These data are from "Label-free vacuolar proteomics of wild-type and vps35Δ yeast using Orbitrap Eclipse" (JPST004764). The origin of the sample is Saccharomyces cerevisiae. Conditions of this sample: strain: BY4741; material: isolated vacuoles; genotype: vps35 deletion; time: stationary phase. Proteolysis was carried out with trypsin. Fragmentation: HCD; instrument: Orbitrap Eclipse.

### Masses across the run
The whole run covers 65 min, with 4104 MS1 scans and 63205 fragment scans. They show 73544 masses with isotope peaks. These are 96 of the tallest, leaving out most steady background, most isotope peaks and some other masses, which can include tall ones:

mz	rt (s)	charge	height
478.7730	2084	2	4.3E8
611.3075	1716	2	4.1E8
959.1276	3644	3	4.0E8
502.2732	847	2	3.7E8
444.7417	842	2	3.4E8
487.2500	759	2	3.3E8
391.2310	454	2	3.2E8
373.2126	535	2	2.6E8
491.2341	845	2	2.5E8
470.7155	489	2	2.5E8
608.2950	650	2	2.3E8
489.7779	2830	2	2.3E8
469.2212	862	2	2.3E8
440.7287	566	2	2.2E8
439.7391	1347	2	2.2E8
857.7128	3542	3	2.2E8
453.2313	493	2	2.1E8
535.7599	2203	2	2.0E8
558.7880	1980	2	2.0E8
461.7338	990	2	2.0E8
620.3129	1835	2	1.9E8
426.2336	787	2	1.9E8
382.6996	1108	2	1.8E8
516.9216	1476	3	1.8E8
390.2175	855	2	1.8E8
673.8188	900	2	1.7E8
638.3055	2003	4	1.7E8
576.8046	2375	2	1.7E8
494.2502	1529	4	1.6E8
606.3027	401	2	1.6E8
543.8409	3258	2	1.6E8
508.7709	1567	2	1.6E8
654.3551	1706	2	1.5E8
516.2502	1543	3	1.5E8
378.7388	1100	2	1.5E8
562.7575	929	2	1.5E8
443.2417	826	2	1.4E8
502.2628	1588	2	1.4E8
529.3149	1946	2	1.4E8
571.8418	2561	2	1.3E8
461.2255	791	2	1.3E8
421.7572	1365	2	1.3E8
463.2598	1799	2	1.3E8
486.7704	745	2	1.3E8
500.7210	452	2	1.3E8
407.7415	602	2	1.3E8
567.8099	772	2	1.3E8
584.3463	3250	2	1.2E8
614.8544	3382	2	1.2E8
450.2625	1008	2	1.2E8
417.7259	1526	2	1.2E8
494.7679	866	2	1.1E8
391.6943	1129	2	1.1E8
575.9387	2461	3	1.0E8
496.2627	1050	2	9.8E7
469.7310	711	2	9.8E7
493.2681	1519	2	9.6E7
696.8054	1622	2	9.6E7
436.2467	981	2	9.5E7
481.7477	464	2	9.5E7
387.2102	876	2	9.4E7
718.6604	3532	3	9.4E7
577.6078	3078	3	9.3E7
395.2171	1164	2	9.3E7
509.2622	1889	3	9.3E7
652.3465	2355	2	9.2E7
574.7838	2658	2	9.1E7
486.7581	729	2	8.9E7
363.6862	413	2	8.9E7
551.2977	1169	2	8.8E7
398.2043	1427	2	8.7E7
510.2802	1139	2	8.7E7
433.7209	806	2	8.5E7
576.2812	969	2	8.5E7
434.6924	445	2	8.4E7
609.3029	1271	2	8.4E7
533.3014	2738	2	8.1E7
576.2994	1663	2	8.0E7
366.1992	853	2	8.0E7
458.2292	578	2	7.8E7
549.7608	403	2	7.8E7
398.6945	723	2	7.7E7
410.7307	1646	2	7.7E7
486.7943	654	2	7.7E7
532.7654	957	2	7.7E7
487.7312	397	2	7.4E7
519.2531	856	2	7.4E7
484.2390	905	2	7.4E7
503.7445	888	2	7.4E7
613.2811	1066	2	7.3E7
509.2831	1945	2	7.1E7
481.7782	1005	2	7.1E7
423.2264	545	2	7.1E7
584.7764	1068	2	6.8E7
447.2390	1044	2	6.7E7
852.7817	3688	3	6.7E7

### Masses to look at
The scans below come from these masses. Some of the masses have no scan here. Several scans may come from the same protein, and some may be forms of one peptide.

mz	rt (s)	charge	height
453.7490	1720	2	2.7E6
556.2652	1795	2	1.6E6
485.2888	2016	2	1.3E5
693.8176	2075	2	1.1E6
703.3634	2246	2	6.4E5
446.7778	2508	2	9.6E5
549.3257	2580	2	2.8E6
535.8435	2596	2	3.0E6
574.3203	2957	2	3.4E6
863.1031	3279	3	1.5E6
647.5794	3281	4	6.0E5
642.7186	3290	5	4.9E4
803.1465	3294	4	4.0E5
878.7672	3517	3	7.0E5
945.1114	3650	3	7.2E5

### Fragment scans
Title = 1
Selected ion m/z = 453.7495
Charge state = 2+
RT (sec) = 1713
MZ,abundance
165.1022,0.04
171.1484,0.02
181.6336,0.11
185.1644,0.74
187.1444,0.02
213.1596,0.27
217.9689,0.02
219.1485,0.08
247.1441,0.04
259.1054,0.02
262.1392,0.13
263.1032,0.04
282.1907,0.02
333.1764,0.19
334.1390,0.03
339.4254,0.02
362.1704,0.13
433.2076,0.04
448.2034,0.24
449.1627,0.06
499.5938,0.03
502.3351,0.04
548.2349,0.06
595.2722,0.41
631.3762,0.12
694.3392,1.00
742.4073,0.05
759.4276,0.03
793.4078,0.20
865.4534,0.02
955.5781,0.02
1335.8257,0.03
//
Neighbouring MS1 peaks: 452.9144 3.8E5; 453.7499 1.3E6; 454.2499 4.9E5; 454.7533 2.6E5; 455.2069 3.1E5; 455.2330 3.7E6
Top candidate: LVVFDADK - very high, 99%
From: Protein disulfide-isomerase MPD1 (MPD1, Q12404)
Marked peaks: [(262.1392, "y2+"), (333.1764, "y3+"), (448.2034, "y4+"), (595.2722, "y5+"), (694.3392, "y6+"), (793.4078, "y7+"), (213.1596, "b2+"), (185.1644, "a2+"), (219.1485, "internal VF-CO"), (247.1441, "internal VF"), (263.1032, "internal FD"), (334.1390, "internal FDA"), (362.1704, "internal VFD"), (433.2076, "internal VFDA"), (449.1627, "internal FDAD")]

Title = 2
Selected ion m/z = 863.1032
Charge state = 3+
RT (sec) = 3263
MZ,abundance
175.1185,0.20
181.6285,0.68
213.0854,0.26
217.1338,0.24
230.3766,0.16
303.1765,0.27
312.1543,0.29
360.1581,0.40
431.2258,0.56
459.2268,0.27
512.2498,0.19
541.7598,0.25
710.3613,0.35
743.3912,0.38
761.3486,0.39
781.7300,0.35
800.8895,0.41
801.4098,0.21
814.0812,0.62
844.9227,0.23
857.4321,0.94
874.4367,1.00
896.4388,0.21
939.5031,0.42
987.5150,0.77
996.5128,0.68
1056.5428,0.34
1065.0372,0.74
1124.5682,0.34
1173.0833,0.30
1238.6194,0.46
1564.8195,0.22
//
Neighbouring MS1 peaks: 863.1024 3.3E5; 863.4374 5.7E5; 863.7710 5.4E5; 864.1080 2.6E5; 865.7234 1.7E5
Top candidate: FPDVHDAIQVQVNHLLNSQEQR - very high, 99%
From: GPI transamidase component GPI17 (GPI17, Q04080)
Marked peaks: [(175.1185, "y1+"), (303.1765, "y2+"), (761.3486, "y6+"), (874.4367, "y7+"), (987.5150, "y8+"), (1124.5682, "y9+"), (1238.6194, "y10+"), (1564.8195, "y13+"), (996.5128, "y17++"), (1065.0372, "y18++"), (743.3912, "y19+++"), (781.7300, "y20+++"), (814.0812, "y21+++"), (360.1581, "b3+"), (459.2268, "b4+"), (512.2498, "b9++"), (800.8895, "b14++"), (857.4321, "b15++"), (1056.5428, "y18-NH3++"), (217.1338, "a2+"), (431.2258, "a4+"), (213.0854, "internal PD"), (312.1543, "internal PDV")]

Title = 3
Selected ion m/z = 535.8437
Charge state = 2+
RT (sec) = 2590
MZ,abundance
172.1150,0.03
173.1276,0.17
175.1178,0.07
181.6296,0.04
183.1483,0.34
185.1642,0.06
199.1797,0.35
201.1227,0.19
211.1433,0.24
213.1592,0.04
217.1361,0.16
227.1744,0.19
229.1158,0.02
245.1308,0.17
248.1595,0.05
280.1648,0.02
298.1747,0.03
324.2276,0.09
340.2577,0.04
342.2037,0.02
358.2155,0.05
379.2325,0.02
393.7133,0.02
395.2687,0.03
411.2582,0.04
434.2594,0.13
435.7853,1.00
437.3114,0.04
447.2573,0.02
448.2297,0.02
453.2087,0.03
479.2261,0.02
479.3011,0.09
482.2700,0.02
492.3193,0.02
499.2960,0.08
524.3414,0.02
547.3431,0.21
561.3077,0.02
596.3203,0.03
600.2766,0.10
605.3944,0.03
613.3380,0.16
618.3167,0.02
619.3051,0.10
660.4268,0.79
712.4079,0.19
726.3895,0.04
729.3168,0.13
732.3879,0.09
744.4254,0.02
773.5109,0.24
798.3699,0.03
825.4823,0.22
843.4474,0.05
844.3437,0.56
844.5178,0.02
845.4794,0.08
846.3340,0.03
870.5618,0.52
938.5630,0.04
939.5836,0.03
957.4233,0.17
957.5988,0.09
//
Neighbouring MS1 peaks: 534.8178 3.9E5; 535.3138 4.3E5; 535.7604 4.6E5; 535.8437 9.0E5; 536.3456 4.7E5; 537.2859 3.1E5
Top candidate: ISPILISVTK - very high, 99%
From: Sporulation protein RMD8 (RMD8, P43620)
Marked peaks: [(248.1595, "y2+"), (434.2594, "y4+"), (547.3431, "y5+"), (660.4268, "y6+"), (773.5109, "y7+"), (870.5618, "y8+"), (435.7853, "y8++"), (957.5988, "y9+"), (479.3011, "y9++"), (201.1227, "b2+"), (298.1747, "b3+"), (411.2582, "b4+"), (524.3414, "b5+"), (939.5836, "y9-H2O+"), (280.1648, "b3-H2O+"), (173.1276, "a2+"), (183.1483, "internal PI-CO"), (199.1797, "internal IL-CO"), (211.1433, "internal PI"), (227.1744, "internal IL"), (324.2276, "internal PIL"), (340.2577, "internal ILI"), (437.3114, "internal PILI")]

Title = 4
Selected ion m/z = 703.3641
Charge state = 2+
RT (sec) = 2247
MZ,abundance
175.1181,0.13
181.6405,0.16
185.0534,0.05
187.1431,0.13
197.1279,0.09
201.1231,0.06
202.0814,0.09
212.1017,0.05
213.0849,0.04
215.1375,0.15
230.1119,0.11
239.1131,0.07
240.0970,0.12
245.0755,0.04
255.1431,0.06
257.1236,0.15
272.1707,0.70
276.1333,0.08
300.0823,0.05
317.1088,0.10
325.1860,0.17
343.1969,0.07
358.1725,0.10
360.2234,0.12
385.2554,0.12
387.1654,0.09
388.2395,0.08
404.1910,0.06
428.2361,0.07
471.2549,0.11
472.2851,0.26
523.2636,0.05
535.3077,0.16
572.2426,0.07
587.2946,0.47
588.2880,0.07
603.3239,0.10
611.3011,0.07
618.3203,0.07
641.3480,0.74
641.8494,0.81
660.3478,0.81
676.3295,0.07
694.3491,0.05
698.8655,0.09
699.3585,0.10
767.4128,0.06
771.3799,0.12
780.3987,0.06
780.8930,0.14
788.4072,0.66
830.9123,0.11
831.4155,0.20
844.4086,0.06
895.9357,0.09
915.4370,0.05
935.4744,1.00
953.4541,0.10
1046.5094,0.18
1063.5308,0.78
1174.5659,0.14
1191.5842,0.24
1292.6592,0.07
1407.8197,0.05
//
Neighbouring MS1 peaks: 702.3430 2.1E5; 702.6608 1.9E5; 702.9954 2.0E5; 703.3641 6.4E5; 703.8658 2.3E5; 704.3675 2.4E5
Top candidate: LTQQFQGMSIPR - very high, 99%
From: GPI transamidase component GPI17 (GPI17, Q04080)
Marked peaks: [(175.1181, "y1+"), (272.1707, "y2+"), (385.2554, "y3+"), (472.2851, "y4+"), (603.3239, "y5+"), (660.3478, "y6+"), (788.4072, "y7+"), (935.4744, "y8+"), (1063.5308, "y9+"), (1191.5842, "y10+"), (215.1375, "b2+"), (343.1969, "b3+"), (471.2549, "b4+"), (618.3203, "b5+"), (255.1431, "y2-NH3+"), (771.3799, "y7-NH3+"), (1046.5094, "y9-NH3+"), (523.2636, "y9-H2O++"), (1174.5659, "y10-NH3+"), (587.2946, "y10-H2O++"), (197.1279, "b2-H2O+"), (325.1860, "b3-H2O+"), (187.1431, "a2+"), (694.3491, "p-H2O++"), (201.1231, "internal SI"), (212.1017, "internal TQ-H2O"), (230.1119, "internal TQ"), (257.1236, "internal QQ"), (276.1333, "internal QF"), (358.1725, "internal TQQ"), (404.1910, "internal QQF")]

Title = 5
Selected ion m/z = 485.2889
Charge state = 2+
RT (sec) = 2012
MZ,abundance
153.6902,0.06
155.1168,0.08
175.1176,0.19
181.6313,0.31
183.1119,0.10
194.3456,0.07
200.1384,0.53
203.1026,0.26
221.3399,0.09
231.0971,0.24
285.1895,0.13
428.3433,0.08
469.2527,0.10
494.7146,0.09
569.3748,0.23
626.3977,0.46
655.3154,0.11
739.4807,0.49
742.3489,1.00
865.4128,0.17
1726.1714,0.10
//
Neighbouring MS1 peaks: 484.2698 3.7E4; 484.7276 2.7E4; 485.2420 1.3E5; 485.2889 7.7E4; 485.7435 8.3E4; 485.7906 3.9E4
Top candidate: TELGPLIAR - very high, 99%
From: Transcription initiation factor IIE subunit alpha (TFA1, P36100)
Marked peaks: [(175.1176, "y1+"), (569.3748, "y5+"), (285.1895, "y5++"), (626.3977, "y6+"), (739.4807, "y7+"), (231.0971, "b2+"), (203.1026, "a2+")]

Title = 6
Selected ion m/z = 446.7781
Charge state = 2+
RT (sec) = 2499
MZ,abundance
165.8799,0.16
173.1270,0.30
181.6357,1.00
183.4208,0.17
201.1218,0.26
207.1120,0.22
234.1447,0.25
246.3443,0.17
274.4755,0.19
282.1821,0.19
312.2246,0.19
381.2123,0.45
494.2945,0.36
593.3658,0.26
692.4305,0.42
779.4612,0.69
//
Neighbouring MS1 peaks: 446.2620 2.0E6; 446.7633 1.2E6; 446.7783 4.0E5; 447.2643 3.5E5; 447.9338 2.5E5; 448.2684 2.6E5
Top candidate: LSVVLFSK - very high, 99%
From: Protein disulfide-isomerase MPD1 (MPD1, Q12404)
Marked peaks: [(234.1447, "y2+"), (381.2123, "y3+"), (494.2945, "y4+"), (593.3658, "y5+"), (692.4305, "y6+"), (779.4612, "y7+"), (201.1218, "b2+"), (282.1821, "b3-H2O+"), (173.1270, "a2+"), (312.2246, "internal VVL")]

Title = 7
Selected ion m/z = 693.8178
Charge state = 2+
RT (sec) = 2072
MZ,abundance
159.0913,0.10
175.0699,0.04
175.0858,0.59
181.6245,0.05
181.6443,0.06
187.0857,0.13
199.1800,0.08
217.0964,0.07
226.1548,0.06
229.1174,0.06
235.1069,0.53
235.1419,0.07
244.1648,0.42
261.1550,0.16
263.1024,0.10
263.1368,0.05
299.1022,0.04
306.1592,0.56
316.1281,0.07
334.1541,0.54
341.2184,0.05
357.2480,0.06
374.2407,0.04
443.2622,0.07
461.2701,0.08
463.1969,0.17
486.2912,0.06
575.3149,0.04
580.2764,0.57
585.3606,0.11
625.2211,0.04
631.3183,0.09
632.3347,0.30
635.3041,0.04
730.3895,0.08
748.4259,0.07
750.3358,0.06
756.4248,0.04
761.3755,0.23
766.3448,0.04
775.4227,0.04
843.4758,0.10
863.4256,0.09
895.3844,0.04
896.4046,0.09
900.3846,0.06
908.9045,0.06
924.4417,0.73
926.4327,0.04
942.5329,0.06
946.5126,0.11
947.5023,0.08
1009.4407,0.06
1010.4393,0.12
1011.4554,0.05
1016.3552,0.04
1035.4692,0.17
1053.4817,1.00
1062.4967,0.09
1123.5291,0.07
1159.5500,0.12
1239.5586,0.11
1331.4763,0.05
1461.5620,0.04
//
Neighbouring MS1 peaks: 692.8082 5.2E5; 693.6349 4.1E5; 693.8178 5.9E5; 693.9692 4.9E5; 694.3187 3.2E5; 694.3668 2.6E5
Top candidate: FWEYEGNSINK - very high, 99%
From: Protein disulfide-isomerase MPD1 (MPD1, Q12404)
Marked peaks: [(261.1550, "y2+"), (374.2407, "y3+"), (461.2701, "y4+"), (575.3149, "y5+"), (632.3347, "y6+"), (761.3755, "y7+"), (924.4417, "y8+"), (1053.4817, "y9+"), (1239.5586, "y10+"), (334.1541, "b2+"), (463.1969, "b3+"), (443.2622, "y4-H2O+"), (1035.4692, "y9-H2O+"), (306.1592, "a2+"), (316.1281, "internal WE"), (159.0913, "imm W")]
Looks chimeric with: DFDENHEESNNYVEIPK, 3+, precursor 693.63. Ions: y2+ 244.1648, b2+ 263.1024, y3+ 357.2480, y4+ 486.2912, y5+ 585.3606, y6+ 748.4259, b8+ 1016.3552, b11+ 1331.4763

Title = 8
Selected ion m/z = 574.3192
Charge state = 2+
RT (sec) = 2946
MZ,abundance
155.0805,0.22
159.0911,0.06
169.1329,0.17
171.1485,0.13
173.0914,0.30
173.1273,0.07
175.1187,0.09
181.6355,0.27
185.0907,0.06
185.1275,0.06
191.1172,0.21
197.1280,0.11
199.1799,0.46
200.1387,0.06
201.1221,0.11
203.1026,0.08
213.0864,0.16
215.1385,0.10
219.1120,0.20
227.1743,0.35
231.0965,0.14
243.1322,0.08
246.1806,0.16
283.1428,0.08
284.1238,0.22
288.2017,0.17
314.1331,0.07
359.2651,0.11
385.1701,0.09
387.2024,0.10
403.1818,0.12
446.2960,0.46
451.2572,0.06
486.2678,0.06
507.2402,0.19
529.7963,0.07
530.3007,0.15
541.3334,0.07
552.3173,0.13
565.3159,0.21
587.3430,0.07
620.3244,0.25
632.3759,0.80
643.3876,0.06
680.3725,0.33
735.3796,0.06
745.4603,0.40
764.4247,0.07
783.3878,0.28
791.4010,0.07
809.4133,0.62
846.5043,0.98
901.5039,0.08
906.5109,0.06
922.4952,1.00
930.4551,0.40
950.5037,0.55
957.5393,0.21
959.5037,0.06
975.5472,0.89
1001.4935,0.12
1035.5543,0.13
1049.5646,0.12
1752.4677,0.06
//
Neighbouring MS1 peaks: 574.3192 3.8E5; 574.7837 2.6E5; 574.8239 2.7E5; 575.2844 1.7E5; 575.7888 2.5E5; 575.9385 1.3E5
Top candidate: ATETLWSLVK - very high, 99%
From: GPI transamidase component GPI17 (GPI17, Q04080)
Marked peaks: [(246.1806, "y2+"), (359.2651, "y3+"), (446.2960, "y4+"), (632.3759, "y5+"), (745.4603, "y6+"), (846.5043, "y7+"), (975.5472, "y8+"), (173.0914, "b2+"), (403.1818, "b4+"), (957.5393, "y8-H2O+"), (529.7963, "y9-H2O++"), (155.0805, "b2-H2O+"), (284.1238, "b3-H2O+"), (385.1701, "b4-H2O+"), (565.3159, "p-H2O++"), (387.2024, "internal LWS"), (486.2678, "internal WSLV"), (159.0911, "imm W")]
Looks chimeric with: FAFYLGDTSK, 2+, precursor 574.78. Ions: b2+ 219.1120, y5+ 507.2402, y6+ 620.3244, y7+ 783.3878, y8+ 930.4551, y9+ 1001.4935

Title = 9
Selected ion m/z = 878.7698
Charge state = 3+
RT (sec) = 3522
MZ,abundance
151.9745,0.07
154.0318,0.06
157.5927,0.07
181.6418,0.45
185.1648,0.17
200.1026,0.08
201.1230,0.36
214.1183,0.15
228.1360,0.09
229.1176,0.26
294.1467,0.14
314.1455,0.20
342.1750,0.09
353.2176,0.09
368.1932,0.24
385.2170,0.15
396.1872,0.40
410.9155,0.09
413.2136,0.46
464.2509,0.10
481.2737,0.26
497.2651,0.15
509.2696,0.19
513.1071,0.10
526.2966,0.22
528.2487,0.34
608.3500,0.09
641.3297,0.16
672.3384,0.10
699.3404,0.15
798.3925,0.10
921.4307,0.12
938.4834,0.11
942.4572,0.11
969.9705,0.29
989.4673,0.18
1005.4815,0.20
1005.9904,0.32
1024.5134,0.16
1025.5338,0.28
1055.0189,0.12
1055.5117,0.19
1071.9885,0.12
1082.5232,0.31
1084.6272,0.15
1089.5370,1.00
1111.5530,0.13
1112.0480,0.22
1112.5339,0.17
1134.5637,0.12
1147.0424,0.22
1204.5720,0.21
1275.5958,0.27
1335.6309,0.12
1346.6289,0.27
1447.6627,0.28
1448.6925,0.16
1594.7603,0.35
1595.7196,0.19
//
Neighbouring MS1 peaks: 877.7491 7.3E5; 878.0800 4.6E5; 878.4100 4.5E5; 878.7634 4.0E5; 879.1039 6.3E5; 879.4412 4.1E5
Top candidate: AGANVIVAGTSVFTAADPHDVISFM[+15.9949]K - high, 90%
From: Ribulose-phosphate 3-epimerase (RPE1, P46969)
Marked peaks: [(294.1467, "y2+"), (528.2487, "y4+"), (641.3297, "y5+"), (1089.5370, "y9+"), (1204.5720, "y10+"), (1275.5958, "y11+"), (1346.6289, "y12+"), (1447.6627, "y13+"), (1594.7603, "y14+"), (969.9705, "y18++"), (1005.4815, "y19++"), (1055.0189, "y20++"), (1111.5530, "y21++"), (200.1026, "b3+"), (314.1455, "b4+"), (413.2136, "b5+"), (526.2966, "b6+"), (464.2509, "y4-CH4SO+"), (1025.5338, "y9-CH4SO+"), (396.1872, "b5-NH3+"), (509.2696, "b6-NH3+"), (385.2170, "a5+"), (201.1230, "internal IS"), (214.1183, "internal NV"), (228.1360, "internal VAG"), (342.1750, "internal GANV"), (1005.9904, "y19++ isotope"), (1055.5117, "y20++ isotope"), (1112.0480, "y21++ isotope")]

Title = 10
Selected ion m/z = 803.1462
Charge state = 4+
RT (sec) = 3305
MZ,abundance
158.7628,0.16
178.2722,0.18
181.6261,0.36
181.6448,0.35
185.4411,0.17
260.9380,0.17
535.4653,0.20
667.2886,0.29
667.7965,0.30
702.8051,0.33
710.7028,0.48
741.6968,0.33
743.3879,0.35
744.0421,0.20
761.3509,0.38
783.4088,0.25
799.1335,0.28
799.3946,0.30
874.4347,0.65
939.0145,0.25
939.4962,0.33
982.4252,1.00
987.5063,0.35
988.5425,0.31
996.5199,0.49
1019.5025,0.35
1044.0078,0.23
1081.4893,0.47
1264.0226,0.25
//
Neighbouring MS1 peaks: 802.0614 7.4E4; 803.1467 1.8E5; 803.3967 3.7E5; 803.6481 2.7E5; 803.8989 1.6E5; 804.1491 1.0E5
Against scan 2, the neutral mass is about 622.27 Da heavier. Recurring here: scan 2's y6+, y7+, y8+, y17++ and y19+++. Moved by the same mass: that scan's b3+ to 982.4252 (b8+ here), b4+ to 1081.4893 (b9+ here).
Top candidate: SDTYRFPDVHDAIQVQVNHLLNSQEQR - high, 90%
From: GPI transamidase component GPI17 (GPI17, Q04080)
Marked peaks: [(761.3509, "y6+"), (874.4347, "y7+"), (987.5063, "y8+"), (939.0145, "y16++"), (996.5199, "y17++"), (743.3879, "y19+++"), (982.4252, "b8+"), (1081.4893, "b9+"), (667.2886, "b11++"), (702.8051, "b12++"), (741.6968, "b19+++"), (667.7965, "b11++ isotope")]

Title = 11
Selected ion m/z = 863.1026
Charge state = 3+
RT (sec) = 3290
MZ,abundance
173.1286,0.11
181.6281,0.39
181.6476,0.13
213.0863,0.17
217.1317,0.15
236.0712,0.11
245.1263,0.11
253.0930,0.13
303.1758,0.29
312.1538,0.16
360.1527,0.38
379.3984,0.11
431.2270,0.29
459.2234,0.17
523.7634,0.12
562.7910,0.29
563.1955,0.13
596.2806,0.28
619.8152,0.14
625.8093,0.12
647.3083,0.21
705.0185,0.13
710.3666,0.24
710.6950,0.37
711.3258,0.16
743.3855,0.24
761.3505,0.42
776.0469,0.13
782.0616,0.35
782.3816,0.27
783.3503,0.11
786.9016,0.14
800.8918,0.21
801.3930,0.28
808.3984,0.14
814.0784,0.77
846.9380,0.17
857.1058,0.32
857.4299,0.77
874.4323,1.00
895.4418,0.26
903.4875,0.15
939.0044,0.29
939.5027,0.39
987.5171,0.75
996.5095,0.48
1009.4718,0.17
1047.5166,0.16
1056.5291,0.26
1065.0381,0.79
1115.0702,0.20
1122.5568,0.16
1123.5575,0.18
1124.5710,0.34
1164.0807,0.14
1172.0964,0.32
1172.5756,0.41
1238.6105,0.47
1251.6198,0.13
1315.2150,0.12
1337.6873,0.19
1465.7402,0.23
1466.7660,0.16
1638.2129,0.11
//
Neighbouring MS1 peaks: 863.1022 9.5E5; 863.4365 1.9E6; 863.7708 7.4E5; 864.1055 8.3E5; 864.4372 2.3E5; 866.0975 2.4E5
Same precursor as scan 2 and at about the same time. Shared peaks include that scan's y7+, y8+, y9+, y10+, y17++, y18++, y19+++ and y21+++.
Top candidate: FPDVHDAIQVQVNHLLNSQEQR - very high, 99%
From: GPI transamidase component GPI17 (GPI17, Q04080)
Marked peaks: [(303.1758, "y2+"), (647.3083, "y5+"), (761.3505, "y6+"), (874.4323, "y7+"), (987.5171, "y8+"), (1124.5710, "y9+"), (562.7910, "y9++"), (1238.6105, "y10+"), (619.8152, "y10++"), (1337.6873, "y11+"), (1465.7402, "y12+"), (846.9380, "y14++"), (903.4875, "y15++"), (939.0044, "y16++"), (996.5095, "y17++"), (1065.0381, "y18++"), (743.3855, "y19+++"), (1172.0964, "y20++"), (814.0784, "y21+++"), (245.1263, "b2+"), (360.1527, "b3+"), (459.2234, "b4+"), (596.2806, "b5+"), (1122.5568, "b10+"), (625.8093, "b11++"), (800.8918, "b14++"), (857.4299, "b15++"), (1056.5291, "y18-NH3++"), (217.1317, "a2+"), (431.2270, "a4+"), (857.1058, "p-H2O+++"), (213.0863, "internal PD"), (253.0930, "internal HD"), (312.1538, "internal PDV"), (801.3930, "b14++ isotope"), (939.5027, "y16++ isotope"), (1123.5575, "b10+ isotope")]

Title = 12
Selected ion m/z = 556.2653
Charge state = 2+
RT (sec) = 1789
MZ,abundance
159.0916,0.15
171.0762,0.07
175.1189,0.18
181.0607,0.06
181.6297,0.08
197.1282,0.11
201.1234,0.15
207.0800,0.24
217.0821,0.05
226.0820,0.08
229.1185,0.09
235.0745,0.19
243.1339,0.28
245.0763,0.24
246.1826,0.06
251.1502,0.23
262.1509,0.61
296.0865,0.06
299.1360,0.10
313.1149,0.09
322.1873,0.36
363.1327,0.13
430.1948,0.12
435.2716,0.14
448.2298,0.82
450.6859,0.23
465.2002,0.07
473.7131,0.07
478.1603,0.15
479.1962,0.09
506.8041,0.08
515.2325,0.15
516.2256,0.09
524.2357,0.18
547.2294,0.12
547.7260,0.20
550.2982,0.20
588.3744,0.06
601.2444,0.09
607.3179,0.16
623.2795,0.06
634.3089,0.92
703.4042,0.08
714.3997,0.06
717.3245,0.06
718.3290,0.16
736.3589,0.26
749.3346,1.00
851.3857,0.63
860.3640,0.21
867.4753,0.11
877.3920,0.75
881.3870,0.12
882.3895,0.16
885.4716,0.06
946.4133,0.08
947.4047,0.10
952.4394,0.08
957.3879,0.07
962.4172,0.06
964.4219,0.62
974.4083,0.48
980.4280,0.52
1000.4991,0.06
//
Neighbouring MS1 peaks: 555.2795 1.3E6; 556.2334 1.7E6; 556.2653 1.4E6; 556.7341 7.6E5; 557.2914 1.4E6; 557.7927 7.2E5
Top candidate: LHAIDGEDEL - very high, 99%
From: GPI transamidase component GPI17 (GPI17, Q04080)
Marked peaks: [(251.1502, "b2+"), (322.1873, "b3+"), (435.2716, "b4+"), (550.2982, "b5+"), (607.3179, "b6+"), (736.3589, "b7+"), (851.3857, "b8+"), (980.4280, "b9+"), (243.1339, "y2-H2O+"), (962.4172, "b9-H2O+"), (952.4394, "a9+")]
Looks chimeric with: M[+15.9949]SQDWWSR, 2+, precursor 556.23. Ions: y1+ 175.1189, b2+ 235.0745, y2+ 262.1509, b3+ 363.1327, y3+ 448.2298, b4+ 478.1603, y4+ 634.3089, y5+ 749.3346, y6+ 877.3920, y7+ 964.4219

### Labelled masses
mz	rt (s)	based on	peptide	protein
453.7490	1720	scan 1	LVVFDADK	MPD1
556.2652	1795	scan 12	LHAIDGEDEL	GPI17
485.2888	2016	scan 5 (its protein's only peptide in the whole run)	TELGPLIAR	TFA1 (rests on one peptide)
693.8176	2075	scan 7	FWEYEGNSINK	MPD1
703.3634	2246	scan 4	LTQQFQGMSIPR	GPI17
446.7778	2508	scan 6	LSVVLFSK	MPD1
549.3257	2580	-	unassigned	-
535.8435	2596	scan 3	ISPILISVTK	RMD8
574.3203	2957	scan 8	ATETLWSLVK	GPI17
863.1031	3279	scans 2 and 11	FPDVHDAIQVQVNHLLNSQEQR	GPI17
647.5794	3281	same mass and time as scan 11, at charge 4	FPDVHDAIQVQVNHLLNSQEQR	GPI17
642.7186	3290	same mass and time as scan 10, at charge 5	SDTYRFPDVHDAIQVQVNHLLNSQEQR	GPI17
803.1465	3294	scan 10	SDTYRFPDVHDAIQVQVNHLLNSQEQR	GPI17
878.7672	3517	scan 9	AGANVIVAGTSVFTAADPHDVISFM[+15.9949]K	RPE1
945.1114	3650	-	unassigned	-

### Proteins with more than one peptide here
- Scans 1, 6 and 7: 3 peptides of Protein disulfide-isomerase MPD1 (MPD1, Q12404). These scans cover residues 176-183, 247-254 and 257-267 of its 318 residues.
- Scans 2, 4, 8, 10, 11 and 12: 5 peptides of GPI transamidase component GPI17 (GPI17, Q04080). These scans cover residues 63-89, 387-408 and 525-534 of its 534 residues.